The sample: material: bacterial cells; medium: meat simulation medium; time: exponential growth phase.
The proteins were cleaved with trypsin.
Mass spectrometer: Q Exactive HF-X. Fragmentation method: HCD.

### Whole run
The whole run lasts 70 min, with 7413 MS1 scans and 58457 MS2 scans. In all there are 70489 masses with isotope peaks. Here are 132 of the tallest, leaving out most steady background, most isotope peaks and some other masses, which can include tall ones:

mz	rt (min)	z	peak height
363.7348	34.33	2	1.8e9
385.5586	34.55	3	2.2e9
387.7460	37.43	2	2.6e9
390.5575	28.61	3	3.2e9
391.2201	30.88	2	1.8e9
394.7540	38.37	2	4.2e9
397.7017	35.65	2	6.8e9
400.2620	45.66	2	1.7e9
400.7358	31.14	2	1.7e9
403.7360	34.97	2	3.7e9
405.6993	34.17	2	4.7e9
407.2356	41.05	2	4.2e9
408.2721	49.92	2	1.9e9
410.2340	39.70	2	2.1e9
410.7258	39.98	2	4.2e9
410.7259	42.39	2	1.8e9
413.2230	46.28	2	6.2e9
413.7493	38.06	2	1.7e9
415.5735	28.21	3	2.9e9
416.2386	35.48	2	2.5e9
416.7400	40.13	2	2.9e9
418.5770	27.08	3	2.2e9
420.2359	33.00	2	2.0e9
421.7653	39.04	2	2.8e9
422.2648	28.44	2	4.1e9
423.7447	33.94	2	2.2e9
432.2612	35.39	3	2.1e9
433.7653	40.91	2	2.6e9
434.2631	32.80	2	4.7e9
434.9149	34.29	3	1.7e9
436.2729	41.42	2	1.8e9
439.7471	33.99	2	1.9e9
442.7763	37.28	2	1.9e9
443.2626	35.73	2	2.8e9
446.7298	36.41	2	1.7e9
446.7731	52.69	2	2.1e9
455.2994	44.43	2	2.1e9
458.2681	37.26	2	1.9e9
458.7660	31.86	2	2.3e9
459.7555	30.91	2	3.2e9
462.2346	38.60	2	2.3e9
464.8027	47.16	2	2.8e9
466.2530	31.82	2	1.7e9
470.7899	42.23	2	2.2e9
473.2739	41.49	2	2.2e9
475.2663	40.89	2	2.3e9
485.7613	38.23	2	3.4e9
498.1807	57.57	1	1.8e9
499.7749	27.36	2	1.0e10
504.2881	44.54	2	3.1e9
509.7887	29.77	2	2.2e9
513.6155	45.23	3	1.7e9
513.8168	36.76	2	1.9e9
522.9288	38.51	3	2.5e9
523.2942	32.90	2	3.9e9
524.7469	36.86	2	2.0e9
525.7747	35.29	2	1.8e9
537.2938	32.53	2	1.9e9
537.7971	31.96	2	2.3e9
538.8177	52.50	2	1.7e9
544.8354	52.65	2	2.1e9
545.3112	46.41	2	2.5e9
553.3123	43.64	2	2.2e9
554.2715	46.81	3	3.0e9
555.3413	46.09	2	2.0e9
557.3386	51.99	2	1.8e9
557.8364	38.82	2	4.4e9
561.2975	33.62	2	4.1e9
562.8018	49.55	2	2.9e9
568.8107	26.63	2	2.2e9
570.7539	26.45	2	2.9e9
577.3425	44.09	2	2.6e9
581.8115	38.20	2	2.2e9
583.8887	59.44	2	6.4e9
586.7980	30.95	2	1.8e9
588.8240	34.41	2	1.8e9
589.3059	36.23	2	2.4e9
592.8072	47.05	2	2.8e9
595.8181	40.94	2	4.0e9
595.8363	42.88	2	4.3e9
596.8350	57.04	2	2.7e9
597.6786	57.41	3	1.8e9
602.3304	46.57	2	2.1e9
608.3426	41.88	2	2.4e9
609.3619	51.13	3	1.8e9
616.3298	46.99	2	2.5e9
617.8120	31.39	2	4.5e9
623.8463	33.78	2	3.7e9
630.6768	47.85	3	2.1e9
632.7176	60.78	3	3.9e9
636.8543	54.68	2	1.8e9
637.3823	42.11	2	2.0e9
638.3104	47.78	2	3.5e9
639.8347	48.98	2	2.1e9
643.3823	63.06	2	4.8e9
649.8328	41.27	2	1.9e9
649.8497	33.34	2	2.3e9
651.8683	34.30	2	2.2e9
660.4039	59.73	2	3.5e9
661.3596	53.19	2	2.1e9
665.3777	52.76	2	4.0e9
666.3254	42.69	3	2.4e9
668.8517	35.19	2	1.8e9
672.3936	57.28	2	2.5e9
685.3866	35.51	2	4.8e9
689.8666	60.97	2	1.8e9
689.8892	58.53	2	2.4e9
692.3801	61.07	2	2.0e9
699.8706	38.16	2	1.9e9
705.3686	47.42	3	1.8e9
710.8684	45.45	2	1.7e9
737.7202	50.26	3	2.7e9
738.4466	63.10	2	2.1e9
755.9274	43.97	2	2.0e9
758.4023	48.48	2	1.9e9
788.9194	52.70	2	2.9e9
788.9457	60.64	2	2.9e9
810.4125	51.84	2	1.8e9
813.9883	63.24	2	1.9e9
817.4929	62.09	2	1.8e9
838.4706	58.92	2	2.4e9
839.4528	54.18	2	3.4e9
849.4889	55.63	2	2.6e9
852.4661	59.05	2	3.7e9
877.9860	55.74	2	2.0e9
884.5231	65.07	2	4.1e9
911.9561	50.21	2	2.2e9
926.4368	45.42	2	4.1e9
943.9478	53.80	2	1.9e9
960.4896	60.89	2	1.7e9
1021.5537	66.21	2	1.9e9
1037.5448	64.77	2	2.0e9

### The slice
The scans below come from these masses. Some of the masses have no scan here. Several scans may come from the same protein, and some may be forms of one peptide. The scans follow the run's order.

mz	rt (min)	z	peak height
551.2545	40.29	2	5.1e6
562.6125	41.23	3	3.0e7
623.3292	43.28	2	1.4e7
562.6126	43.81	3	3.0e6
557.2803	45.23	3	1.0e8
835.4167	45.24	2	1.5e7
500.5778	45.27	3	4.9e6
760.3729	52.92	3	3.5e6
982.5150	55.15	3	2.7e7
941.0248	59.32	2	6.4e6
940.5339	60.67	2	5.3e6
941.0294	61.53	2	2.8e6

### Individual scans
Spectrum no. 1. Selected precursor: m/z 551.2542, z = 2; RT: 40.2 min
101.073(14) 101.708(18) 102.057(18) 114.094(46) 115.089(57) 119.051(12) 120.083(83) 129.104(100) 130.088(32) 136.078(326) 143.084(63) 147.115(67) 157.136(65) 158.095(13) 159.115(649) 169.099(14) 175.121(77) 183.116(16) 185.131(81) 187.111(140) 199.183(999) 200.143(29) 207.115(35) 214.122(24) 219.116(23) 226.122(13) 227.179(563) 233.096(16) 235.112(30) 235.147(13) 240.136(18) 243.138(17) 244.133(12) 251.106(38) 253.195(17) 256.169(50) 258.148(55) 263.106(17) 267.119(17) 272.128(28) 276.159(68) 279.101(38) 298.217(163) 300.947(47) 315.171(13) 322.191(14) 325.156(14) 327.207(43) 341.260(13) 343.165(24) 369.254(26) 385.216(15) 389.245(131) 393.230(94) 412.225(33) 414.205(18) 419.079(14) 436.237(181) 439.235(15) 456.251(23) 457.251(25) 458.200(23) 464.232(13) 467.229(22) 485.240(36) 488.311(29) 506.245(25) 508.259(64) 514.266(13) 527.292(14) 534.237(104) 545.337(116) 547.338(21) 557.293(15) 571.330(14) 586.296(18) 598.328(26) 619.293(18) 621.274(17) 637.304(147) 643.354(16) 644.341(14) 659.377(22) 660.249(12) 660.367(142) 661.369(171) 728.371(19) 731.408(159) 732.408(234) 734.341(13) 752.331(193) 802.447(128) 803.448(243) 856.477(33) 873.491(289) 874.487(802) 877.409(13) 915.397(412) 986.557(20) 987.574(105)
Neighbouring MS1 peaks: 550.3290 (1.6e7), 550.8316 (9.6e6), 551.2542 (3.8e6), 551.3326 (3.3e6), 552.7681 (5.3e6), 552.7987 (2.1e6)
Rank 1: SVYDEDAFR, secure
From: GMP synthase [glutamine-hydrolyzing] (guaA, A0A1D2LS55)
Peak labels: 159.115 a2 | 915.397 y7 | 136.078 imm(Y) | 752.331 y6 | 637.304 y5 | 187.111 b2 | 393.230 y3 | 120.083 imm(F) | 175.121 y1 | 508.259 y4 | 458.200 y7^2 | 102.057 imm(E) | 619.293 y5-H2O | 322.191 y2 | 169.099 b2-H2O | 158.095 y1-NH3

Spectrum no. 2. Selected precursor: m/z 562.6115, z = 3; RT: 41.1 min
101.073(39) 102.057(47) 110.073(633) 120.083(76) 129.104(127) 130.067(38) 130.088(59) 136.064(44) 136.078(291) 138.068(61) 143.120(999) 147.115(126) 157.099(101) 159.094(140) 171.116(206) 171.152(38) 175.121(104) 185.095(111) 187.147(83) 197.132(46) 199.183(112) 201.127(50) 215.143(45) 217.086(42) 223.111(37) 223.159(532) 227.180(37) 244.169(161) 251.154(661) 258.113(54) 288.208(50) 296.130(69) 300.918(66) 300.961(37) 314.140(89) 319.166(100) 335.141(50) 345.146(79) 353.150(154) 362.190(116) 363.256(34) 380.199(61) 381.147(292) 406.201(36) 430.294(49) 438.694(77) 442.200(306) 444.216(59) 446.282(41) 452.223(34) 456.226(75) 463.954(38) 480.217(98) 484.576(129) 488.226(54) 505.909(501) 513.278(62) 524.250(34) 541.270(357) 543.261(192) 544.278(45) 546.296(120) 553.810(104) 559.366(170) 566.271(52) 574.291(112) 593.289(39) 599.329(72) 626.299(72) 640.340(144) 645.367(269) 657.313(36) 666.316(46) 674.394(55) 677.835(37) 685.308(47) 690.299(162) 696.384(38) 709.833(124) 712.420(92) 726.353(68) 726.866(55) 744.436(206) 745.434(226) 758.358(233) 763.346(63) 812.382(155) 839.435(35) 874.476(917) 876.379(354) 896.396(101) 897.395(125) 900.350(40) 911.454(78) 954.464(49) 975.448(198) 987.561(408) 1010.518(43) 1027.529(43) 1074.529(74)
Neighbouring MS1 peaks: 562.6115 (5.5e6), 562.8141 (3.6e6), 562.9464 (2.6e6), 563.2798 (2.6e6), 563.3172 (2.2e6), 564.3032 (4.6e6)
Rank 1: GLPSEQVVWM(ox)SHGDK, secure
From: GMP synthase [glutamine-hydrolyzing] (guaA, A0A1D2LS55)
Peak labels: 143.120 a2 | 110.073 imm(H) | 505.909 y13^3 | 541.270 int. PSEQV | 876.379 y7 | 442.200 int. PSEQ | 758.358 y13^2 | 171.116 b2 | 975.448 y8 | 543.261 y5 | 690.299 y6 | 812.382 y7-CH4SO | 640.340 int. PSEQVV | 159.094 imm(W) | 129.104 y1-H2O | 147.115 y1 | 709.833 y12^2 | 319.166 y3 | 314.140 int. PSE | 345.146 int. SEQ | 911.454 y8-CH4SO | 438.694 y7^2 | 456.226 y4 | 1074.529 y9 | 626.299 y6-CH4SO | 296.130 int. PSE-H2O | 130.088 y1-NH3 | 444.216 int. SEQV | 488.226 y8^2 | 102.057 imm(E) | 666.316 y11^2 | 1010.518 y9-CH4SO | 101.073 imm(Q) | 677.835 y12-CH4SO^2 | 657.313 y11-H2O^2
Probably mixed in: HLEADLASIR (2+, m/z 562.81): 175.121 y1 | 251.154 b2 | 288.208 y2 | 380.199 b3 | 446.282 y4 | 559.366 y5 | 674.394 y6 | 745.434 y7 | 874.476 y8 | 987.561 y9

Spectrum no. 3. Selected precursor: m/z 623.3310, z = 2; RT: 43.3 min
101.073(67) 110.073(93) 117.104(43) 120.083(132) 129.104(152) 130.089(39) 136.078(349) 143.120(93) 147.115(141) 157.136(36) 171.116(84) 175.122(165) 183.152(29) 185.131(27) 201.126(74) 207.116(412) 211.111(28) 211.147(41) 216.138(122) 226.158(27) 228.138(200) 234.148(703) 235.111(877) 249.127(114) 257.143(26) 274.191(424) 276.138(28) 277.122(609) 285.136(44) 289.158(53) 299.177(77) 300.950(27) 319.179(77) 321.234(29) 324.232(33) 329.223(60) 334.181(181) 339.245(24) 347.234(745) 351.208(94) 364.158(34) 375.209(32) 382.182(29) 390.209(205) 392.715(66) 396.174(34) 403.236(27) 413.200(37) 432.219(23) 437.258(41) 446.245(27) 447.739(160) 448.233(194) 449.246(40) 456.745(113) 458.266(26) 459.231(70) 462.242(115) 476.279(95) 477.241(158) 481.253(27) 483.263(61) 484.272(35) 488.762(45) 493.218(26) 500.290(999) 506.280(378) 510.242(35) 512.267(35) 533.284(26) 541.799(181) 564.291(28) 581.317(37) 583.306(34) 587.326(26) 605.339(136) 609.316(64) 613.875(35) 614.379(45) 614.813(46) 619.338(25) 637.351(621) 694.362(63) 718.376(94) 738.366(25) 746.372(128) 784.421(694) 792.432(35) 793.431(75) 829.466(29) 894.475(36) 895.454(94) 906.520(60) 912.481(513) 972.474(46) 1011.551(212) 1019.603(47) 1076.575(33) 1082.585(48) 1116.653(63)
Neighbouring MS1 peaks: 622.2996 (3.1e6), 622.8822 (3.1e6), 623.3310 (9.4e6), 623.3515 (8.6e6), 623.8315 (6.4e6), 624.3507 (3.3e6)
Rank 1: YAVQFHPEVR, secure
From: GMP synthase [glutamine-hydrolyzing] (guaA, A0A1D2LS55)
Peak labels: 500.290 y4 | 235.111 b2 | 784.421 y6 | 637.351 y5 | 912.481 y7 | 274.191 y2 | 207.116 a2 | 506.280 y8^2 | 136.078 imm(Y) | 1011.551 y8 | 228.138 int. VQ | 448.233 y7-NH3^2 | 334.181 b3 | 541.799 y9^2 | 175.122 y1 | 447.739 y7-H2O^2 | 120.083 imm(F) | 746.372 b6 | 462.242 b4 | 456.745 y7^2 | 895.454 y7-NH3 | 718.376 a6 | 143.120 int. AV-CO | 110.073 imm(H) | 171.116 int. AV | 299.177 int. AVQ | 319.179 y5^2 | 101.073 imm(Q) | 392.715 y6^2 | 609.316 b5 | 483.263 y4-NH3 | 1082.585 y9 | 972.474 b8 | 614.813 parent-NH3^2 | 285.136 int. FH | 581.317 a5 | 413.200 int. QFH | 894.475 y7-H2O | 512.267 int. VQFH | 375.209 int. VQF | 276.138 int. QF | 446.245 int. AVQF | 403.236 y3 | 257.143 int. FH-CO | 533.284 y9-NH3^2 | 619.338 y5-H2O

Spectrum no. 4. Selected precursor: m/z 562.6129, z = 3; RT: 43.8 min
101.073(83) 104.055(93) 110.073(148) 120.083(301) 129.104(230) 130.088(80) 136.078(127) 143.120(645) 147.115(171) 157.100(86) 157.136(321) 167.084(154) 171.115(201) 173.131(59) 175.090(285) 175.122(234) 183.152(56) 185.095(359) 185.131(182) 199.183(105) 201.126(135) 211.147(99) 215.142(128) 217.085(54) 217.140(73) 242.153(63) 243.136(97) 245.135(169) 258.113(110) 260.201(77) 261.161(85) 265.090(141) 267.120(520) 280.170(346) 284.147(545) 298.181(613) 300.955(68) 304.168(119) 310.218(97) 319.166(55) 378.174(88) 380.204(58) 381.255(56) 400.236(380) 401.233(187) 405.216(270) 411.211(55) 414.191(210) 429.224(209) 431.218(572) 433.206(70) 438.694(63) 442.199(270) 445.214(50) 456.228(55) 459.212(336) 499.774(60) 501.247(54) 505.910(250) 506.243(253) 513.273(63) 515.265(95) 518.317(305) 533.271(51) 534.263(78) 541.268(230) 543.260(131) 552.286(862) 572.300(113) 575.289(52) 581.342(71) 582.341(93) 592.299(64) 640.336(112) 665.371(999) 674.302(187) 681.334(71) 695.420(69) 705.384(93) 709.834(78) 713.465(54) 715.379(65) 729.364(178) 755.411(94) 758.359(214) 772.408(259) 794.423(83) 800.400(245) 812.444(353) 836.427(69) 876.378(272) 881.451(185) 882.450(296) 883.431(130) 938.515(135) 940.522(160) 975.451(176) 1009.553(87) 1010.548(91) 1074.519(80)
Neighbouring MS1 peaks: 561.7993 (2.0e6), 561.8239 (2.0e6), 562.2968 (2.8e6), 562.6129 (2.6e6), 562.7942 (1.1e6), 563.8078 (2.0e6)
Same precursor as scan 2, but 3 min later. Shared peaks include scan 2's y5, y7, y7^2, y8, y9, y12^2, y13^2 and y13^3.
Rank 1: GLPSEQVVWM(ox)SHGDK, probable
From: GMP synthase [glutamine-hydrolyzing] (guaA, A0A1D2LS55)
Peak labels: 143.120 a2 | 876.378 y7 | 506.243 y13^3 isotope | 505.910 y13^3 | 129.104 y1-H2O | 758.359 y13^2 | 171.115 b2 | 975.451 y8 | 147.115 y1 | 110.073 imm(H) | 543.260 y5 | 104.055 imm(M) | 101.073 imm(Q) | 1074.519 y9 | 130.088 y1-NH3 | 709.834 y12^2 | 438.694 y7^2 | 319.166 y3 | 456.228 y4

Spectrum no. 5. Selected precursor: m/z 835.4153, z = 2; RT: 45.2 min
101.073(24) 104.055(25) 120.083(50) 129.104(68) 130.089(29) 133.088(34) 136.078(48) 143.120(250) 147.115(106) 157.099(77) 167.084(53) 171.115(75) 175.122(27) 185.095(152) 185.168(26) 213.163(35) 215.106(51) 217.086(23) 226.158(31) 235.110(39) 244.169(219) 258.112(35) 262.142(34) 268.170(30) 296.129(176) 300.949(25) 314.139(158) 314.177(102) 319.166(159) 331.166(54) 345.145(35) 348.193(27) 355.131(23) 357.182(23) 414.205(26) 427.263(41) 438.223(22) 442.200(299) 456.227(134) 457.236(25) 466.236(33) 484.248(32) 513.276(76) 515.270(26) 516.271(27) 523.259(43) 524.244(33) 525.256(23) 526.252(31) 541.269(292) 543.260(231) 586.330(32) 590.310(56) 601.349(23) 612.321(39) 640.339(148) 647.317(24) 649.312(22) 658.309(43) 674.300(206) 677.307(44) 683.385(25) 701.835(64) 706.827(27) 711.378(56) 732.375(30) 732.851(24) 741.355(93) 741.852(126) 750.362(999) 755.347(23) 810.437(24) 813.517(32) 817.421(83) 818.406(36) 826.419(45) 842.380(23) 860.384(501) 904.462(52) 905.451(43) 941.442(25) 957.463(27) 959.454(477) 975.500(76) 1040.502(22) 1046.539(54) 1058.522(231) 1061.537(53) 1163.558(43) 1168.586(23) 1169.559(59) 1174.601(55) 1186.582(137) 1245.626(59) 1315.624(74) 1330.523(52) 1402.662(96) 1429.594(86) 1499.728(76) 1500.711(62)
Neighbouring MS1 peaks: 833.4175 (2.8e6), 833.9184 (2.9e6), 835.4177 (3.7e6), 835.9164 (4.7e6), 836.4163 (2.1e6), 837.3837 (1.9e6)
Relative to scan 2, this peptide measures about 16.00 Da lighter. The peaks in common include scan 2's b2, y1, y3, y4 and y5. Shifted by that mass, divided by the ion's charge: that scan's y6 to 674.300, y7 to 860.384, y8 to 959.454, y9 to 1058.522, y12^2 to 701.835.
Rank 1: GLPSEQVVWMSHGDK, secure
From: GMP synthase [glutamine-hydrolyzing] (guaA, A0A1D2LS55)
Peak labels: 750.362 y13^2 | 860.384 y7 | 959.454 y8 | 442.200 int. PSEQ | 541.269 int. PSEQV | 143.120 a2 | 543.260 y5 | 1058.522 y9 | 674.300 y6 | 296.129 int. PSE-H2O | 319.166 y3 | 314.139 int. PSE | 185.095 int. PS | 640.339 int. PSEQVV | 1186.582 y10 | 456.227 y4 | 741.852 y13-NH3^2 | 147.115 y1 | 1402.662 y12 | 741.355 y13-H2O^2 | 157.099 int. PS-CO | 1499.728 y13 | 171.115 b2 | 1315.624 y11 | 129.104 y1-H2O | 701.835 y12^2 | 1169.559 y10-NH3 | 711.378 b7 | 167.084 int. PS-H2O | 258.112 int. EQ | 345.145 int. SEQ | 262.142 y2 | 466.236 b5-H2O | 484.248 b5 | 268.170 b3 | 130.089 y1-NH3 | 516.271 int. VVWM | 104.055 imm(M) | 941.442 y8-H2O | 683.385 a7 | 101.073 imm(Q) | 357.182 int. EQV | 842.380 y7-H2O | 217.086 int. SE | 649.312 y11-H2O^2

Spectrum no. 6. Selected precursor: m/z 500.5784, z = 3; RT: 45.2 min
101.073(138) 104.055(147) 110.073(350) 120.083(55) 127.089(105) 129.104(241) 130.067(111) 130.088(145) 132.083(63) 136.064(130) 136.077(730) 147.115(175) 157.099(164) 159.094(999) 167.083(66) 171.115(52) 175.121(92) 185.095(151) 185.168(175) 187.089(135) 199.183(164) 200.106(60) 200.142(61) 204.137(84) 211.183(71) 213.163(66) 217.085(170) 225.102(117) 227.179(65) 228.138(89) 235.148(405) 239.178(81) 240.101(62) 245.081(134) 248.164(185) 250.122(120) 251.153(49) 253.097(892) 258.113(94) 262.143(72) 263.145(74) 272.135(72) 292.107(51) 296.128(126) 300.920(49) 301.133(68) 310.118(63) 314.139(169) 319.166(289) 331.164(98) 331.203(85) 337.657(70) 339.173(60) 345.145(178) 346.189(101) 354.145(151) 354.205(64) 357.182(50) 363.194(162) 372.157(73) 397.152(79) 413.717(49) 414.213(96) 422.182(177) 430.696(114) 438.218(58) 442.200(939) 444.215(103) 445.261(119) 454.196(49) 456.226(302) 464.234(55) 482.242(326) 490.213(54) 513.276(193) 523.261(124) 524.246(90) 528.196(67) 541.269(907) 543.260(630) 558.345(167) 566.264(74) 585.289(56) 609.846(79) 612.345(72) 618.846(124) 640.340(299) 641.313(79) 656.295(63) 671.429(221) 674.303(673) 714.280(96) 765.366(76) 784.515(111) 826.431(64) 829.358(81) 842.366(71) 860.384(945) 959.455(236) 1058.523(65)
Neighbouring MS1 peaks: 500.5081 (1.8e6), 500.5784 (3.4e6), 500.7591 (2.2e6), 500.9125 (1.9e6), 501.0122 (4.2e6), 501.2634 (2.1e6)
Compared with scan 5, this peptide measures about 170.10 Da lighter. The two peak together, so the shorter may have broken off the longer in the ion source. The peaks in common include scan 5's y2, y3, y4, y5, y6, y7, y8 and y9. Moved by the same mass: scan 5's b5 to 314.139 (b3 here), b7 to 541.269 (b5 here).
Rank 1: PSEQVVWMSHGDK, secure
From: GMP synthase [glutamine-hydrolyzing] (guaA, A0A1D2LS55)
Peak labels: 159.094 imm(W) | 860.384 y7 | 442.200 b4 | 541.269 b5 | 674.303 y6 | 543.260 y5 | 110.073 imm(H) | 456.226 y4 | 640.340 b6 | 319.166 y3 | 129.104 y1-H2O | 959.455 y8 | 513.276 a5 | 345.145 int. SEQ | 422.182 y7-NH3^2 | 147.115 y1 | 217.085 int. SE | 314.139 b3 | 157.099 a2 | 185.095 b2 | 104.055 imm(M) | 130.088 y1-NH3 | 101.073 imm(Q) | 296.128 b3-H2O | 523.261 b5-H2O | 225.102 int. SH | 430.696 y7^2 | 444.215 int. SEQV | 258.113 int. EQ | 524.246 b5-NH3 | 228.138 int. QV | 397.152 int. SHGD | 272.135 y5^2 | 612.345 a6 | 262.143 y2 | 842.366 y7-H2O | 337.657 y6^2 | 167.083 b2-H2O | 1058.523 y9 | 310.118 int. HGD | 656.295 y6-H2O | 240.101 int. EQ-H2O | 200.142 int. QV-CO | 339.173 int. EQV-H2O | 438.218 y4-H2O | 357.182 int. EQV

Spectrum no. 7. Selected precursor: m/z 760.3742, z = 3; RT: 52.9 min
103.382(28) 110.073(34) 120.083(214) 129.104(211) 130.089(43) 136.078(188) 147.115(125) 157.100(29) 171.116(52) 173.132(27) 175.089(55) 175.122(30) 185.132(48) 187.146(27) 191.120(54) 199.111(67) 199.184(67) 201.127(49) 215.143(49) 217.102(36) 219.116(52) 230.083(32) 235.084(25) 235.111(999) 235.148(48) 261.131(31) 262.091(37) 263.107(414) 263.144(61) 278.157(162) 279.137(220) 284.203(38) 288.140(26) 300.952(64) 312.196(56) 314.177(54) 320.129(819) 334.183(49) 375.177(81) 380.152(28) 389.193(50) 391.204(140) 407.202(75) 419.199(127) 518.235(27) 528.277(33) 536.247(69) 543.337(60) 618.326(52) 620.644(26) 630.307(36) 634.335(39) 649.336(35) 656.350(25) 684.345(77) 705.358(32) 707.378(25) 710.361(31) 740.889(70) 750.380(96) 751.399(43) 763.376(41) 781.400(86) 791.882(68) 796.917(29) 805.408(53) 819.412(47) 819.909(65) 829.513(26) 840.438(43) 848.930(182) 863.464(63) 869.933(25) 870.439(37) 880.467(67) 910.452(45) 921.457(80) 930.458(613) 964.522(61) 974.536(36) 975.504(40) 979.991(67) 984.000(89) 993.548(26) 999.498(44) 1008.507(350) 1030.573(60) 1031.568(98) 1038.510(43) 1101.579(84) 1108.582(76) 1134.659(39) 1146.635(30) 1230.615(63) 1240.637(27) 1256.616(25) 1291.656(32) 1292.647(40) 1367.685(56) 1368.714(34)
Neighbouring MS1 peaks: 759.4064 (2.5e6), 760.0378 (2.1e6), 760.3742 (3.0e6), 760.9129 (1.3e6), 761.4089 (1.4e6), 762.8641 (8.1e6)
Rank 1: DFGVYSELHEHTITLEEMK with an M+1 precursor, secure
From: GMP synthase [glutamine-hydrolyzing] (guaA, A0A1D2LS55)
Peak labels: 235.111 a2 | 320.129 b3 | 930.458 y15^2 | 263.107 b2 | 1008.507 y17^2 | 120.083 imm(F) | 129.104 y1-H2O | 136.078 imm(Y) | 848.930 y14^2 | 278.157 y2 | 391.204 a4 | 419.199 b4 | 147.115 y1 | 750.380 y6 | 1101.579 y9 | 921.457 y15-H2O^2 | 684.345 y11^2 | 407.202 y3 | 740.889 y12^2 | 536.247 y4 | 979.991 y16^2 | 863.464 y7 | 1230.615 y10 | 964.522 y8 | 263.144 int. VY | 1367.685 y11 | 805.408 y13^2 | 389.193 y3-H2O | 215.143 int. TI | 235.148 int. VY-CO | 999.498 y17-H2O^2 | 130.089 y1-NH3 | 649.336 y5 | 110.073 imm(H) | 261.131 y2-NH3 | 157.100 int. GV | 380.152 int. YSE | 187.146 int. TI-CO | 518.235 y4-H2O

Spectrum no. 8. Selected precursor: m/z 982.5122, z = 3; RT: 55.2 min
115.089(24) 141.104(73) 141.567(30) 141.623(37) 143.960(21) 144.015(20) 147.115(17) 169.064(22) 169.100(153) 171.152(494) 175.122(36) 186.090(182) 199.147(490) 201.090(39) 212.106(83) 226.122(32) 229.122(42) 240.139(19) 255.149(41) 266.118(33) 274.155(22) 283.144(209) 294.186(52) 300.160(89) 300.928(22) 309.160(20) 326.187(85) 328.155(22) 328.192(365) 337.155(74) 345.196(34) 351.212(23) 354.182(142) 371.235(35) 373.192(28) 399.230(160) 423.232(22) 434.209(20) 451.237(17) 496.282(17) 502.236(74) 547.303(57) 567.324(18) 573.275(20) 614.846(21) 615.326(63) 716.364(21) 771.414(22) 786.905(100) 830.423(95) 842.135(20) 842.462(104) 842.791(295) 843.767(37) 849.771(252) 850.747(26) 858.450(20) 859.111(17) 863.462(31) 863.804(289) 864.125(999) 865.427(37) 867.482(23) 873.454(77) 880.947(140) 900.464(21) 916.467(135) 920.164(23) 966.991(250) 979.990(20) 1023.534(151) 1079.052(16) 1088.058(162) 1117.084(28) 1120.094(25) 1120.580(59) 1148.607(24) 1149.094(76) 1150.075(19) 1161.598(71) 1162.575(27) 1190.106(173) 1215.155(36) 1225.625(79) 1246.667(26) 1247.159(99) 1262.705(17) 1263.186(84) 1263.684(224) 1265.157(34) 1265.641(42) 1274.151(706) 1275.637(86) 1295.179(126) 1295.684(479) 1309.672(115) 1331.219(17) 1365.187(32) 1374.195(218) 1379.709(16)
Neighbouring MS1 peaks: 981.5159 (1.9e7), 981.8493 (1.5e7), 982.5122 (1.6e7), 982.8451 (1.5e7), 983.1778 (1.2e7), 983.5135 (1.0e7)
Rank 1: VVEAPAGFEITATSPSC(cam)PITAIADESRR, secure
From: GMP synthase [glutamine-hydrolyzing] (guaA, A0A1D2LS55)
Peak labels: 1274.151 y24^2 | 171.152 a2 | 199.147 b2 | 328.192 b3 | 966.991 y18^2 | 1374.195 y26^2 | 1190.106 y22^2 | 1088.058 y20^2 | 399.230 b4 | 169.100 int. AP | 1023.534 y19^2 | 880.947 y16^2 | 916.467 y17^2 | 1309.672 y25^2 | 786.905 y14^2 | 830.423 y15^2 | 300.160 int. VEA | 1225.625 y23^2 | 873.454 y25^3 | 502.236 int. PAGFE | 141.104 int. AP-CO | 1161.598 y21^2 | 615.326 int. PAGFEI | 547.303 y4 | 1265.641 y24-NH3^2 | 229.122 int. VE | 201.090 int. EA | 175.122 y1 | 371.235 a4 | 1265.157 y24-H2O^2 | 1365.187 y26-H2O^2 | 226.122 int. PAG | 373.192 int. PAGF | 274.155 y4^2 | 771.414 b8 | 900.464 b9 | 614.846 y11^2 | 240.139 int. APA | 567.324 b6 | 496.282 b5 | 1079.052 y20-H2O^2

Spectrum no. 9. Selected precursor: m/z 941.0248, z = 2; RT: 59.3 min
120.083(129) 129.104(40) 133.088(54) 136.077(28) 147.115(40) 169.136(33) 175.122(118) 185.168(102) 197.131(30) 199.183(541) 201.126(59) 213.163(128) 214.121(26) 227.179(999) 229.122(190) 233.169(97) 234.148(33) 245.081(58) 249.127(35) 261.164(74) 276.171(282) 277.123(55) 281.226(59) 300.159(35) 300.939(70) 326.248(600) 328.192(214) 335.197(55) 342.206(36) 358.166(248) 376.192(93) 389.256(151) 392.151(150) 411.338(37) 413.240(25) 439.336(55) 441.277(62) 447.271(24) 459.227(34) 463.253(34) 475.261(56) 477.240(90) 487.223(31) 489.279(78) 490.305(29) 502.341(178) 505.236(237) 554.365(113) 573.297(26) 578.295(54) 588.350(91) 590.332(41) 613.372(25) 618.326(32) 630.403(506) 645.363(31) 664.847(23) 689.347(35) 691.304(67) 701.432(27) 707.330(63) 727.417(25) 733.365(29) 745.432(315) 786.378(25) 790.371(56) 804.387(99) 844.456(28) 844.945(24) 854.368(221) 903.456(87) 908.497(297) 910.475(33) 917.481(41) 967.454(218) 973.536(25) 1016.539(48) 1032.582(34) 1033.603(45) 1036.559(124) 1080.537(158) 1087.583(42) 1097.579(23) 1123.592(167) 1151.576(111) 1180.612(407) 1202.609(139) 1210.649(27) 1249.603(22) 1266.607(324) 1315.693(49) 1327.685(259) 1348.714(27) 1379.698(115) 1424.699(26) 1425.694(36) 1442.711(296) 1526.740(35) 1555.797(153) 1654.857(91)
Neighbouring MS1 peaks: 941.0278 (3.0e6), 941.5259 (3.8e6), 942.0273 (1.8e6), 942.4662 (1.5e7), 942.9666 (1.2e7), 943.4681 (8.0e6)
Rank 1: IIVLDFGSQYN(deam)QLITR, secure
From: GMP synthase [glutamine-hydrolyzing] (guaA, A0A1D2LS55)
Peak labels: 227.179 b2 | 326.248 b3 | 199.183 a2 | 630.403 y5 | 1180.612 y10 | 745.432 y6 | 908.497 y7 | 1442.711 y12 | 276.171 y2 | 1327.685 y11 | 328.192 int. VLD | 229.122 int. LD | 502.341 y4 | 1123.592 y9 | 1555.797 y13 | 389.256 y3 | 120.083 imm(F) | 213.163 int. IV | 1036.559 y8 | 175.122 y1 | 1379.698 b12 | 554.365 b5 | 185.168 int. IV-CO | 376.192 int. LDF | 1654.857 y14 | 441.277 int. IVLD | 201.126 int. LD-CO | 475.261 int. VLDF | 439.336 b4 | 411.338 a4 | 1425.694 y12-NH3 | 136.077 imm(Y) | 701.432 b6 | 1424.699 y12-H2O | 727.417 y6-H2O | 613.372 y5-NH3

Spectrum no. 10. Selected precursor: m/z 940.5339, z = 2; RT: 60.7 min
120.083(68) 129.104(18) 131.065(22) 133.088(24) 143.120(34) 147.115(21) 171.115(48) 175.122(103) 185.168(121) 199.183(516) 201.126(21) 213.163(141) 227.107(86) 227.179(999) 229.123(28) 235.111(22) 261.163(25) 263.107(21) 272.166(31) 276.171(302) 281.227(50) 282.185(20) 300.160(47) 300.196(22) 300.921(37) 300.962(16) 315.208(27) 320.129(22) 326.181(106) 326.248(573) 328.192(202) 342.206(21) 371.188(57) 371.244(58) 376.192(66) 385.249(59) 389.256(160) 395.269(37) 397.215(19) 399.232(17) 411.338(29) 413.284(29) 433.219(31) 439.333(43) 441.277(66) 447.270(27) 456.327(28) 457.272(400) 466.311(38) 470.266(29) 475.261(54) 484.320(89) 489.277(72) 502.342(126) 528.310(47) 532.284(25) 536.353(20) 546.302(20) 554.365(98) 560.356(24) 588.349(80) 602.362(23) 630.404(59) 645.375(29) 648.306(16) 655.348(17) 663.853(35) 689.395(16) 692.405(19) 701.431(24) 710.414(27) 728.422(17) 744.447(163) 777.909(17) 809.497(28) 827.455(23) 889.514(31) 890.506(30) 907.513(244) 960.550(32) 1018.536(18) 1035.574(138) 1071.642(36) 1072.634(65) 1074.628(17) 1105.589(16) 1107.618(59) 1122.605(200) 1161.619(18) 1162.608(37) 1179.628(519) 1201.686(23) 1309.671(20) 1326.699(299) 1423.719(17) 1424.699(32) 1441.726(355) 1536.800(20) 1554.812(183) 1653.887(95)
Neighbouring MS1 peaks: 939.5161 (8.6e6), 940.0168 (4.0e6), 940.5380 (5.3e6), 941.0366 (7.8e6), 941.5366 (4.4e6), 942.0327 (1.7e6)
Against scan 9, the neutral mass is about 0.98 Da lighter. The peaks in common include that scan's b4, b5, b6, y1, y2, y3, y4 and y5. Moved by the same mass: scan 9's y6 to 744.447, y7 to 907.513, y8 to 1035.574, y9 to 1122.605, y10 to 1179.628.
Rank 1: IIVLDFGSQYNQLITR, secure
From: GMP synthase [glutamine-hydrolyzing] (guaA, A0A1D2LS55)
Peak labels: 227.179 b2 | 326.248 b3 | 1179.628 y10 | 199.183 a2 | 1441.726 y12 | 276.171 y2 | 1326.699 y11 | 907.513 y7 | 328.192 int. VLD | 1122.605 y9 | 1554.812 y13 | 744.447 y6 | 389.256 y3 | 213.163 int. IV | 1035.574 y8 | 502.342 y4 | 185.168 int. IV-CO | 175.122 y1 | 554.365 b5 | 1653.887 y14 | 120.083 imm(F) | 441.277 int. IVLD | 376.192 int. LDF | 630.404 y5 | 371.244 y3-H2O | 475.261 int. VLDF | 439.333 b4 | 1162.608 y10-NH3 | 663.853 y11^2 | 1424.699 y12-NH3 | 411.338 a4 | 229.123 int. LD | 701.431 b6 | 320.129 int. DFG | 235.111 int. DF-CO | 201.126 int. LD-CO | 263.107 int. DF | 1309.671 y11-NH3 | 1536.800 y13-H2O | 536.353 b5-H2O | 1161.619 y10-H2O | 1423.719 y12-H2O | 777.909 y13^2 | 1105.589 y9-NH3

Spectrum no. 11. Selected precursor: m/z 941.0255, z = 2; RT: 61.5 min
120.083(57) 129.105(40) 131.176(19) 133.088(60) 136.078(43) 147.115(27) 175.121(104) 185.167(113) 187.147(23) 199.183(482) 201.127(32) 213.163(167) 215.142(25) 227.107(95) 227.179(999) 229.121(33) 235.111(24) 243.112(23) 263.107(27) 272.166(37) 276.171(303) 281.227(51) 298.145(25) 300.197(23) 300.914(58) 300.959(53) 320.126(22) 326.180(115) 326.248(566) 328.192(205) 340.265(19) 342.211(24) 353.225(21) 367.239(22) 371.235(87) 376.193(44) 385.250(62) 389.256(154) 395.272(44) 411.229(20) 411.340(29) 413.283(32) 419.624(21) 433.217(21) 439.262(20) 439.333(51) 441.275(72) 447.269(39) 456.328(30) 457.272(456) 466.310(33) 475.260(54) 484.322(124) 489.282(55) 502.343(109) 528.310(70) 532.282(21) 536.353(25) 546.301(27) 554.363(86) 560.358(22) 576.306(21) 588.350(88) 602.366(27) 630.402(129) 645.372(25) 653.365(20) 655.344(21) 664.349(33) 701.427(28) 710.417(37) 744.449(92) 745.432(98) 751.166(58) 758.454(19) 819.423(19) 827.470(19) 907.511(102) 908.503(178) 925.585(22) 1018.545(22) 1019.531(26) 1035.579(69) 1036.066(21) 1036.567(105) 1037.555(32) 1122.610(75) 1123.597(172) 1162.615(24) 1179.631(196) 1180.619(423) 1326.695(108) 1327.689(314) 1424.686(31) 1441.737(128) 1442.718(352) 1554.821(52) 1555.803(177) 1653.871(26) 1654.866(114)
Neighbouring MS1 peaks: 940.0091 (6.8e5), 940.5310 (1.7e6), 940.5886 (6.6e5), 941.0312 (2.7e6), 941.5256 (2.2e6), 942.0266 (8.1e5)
Same precursor as scan 9, but 2 min later. Shared peaks include scan 9's y7, y8, y9, y10, y11, y12, y13 and y14.
Rank 1: IIVLDFGSQYN(deam)QLITR, secure
From: GMP synthase [glutamine-hydrolyzing] (guaA, A0A1D2LS55)
Peak labels: 227.179 b2 | 326.248 b3 | 199.183 a2 | 1180.619 y10 | 1442.718 y12 | 1327.689 y11 | 276.171 y2 | 328.192 int. VLD | 908.503 y7 | 1555.803 y13 | 1123.597 y9 | 213.163 int. IV | 389.256 y3 | 630.402 y5 | 1654.866 y14 | 185.167 int. IV-CO | 502.343 y4 | 1036.567 y8 | 175.121 y1 | 745.432 y6 | 554.363 b5 | 441.275 int. IVLD | 120.083 imm(F) | 475.260 int. VLDF | 439.333 b4 | 376.193 int. LDF | 136.078 imm(Y) | 229.121 int. LD | 664.349 y11^2 | 201.127 int. LD-CO | 1424.686 y12-H2O | 411.340 a4 | 701.427 b6 | 263.107 int. DF | 1019.531 y8-NH3 | 215.142 int. IT | 536.353 b5-H2O | 1162.615 y10-H2O | 235.111 int. DF-CO | 187.147 int. IT-CO | 1018.545 y8-H2O | 320.126 int. DFG | 433.217 int. LDFG | 655.344 y11-H2O^2 | 819.423 y14-NH3^2 | 827.470 b8-H2O | 758.454 b7

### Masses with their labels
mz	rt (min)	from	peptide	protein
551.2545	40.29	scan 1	SVYDEDAFR	guaA
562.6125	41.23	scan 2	GLPSEQVVWM(ox)SHGDK	guaA
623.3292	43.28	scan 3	YAVQFHPEVR	guaA
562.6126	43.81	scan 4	GLPSEQVVWM(ox)SHGDK	guaA
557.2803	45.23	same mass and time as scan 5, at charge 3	GLPSEQVVWMSHGDK	guaA
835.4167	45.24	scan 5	GLPSEQVVWMSHGDK	guaA
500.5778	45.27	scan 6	PSEQVVWMSHGDK	guaA
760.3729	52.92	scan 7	DFGVYSELHEHTITLEEMK with an M+1 precursor	guaA
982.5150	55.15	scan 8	VVEAPAGFEITATSPSC(cam)PITAIADESRR	guaA
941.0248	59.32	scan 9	IIVLDFGSQYN(deam)QLITR	guaA
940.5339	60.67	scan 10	IIVLDFGSQYNQLITR	guaA
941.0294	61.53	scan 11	IIVLDFGSQYN(deam)QLITR	guaA

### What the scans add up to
- Scans 1, 2, 3, 4, 5, 6, 7, 8, 9, 10 and 11: 7 peptides of GMP synthase [glutamine-hydrolyzing] (guaA, A0A1D2LS55). These scans cover residues 7-22, 26-44, 59-67, 121-163 and 165-174 of its 511 residues.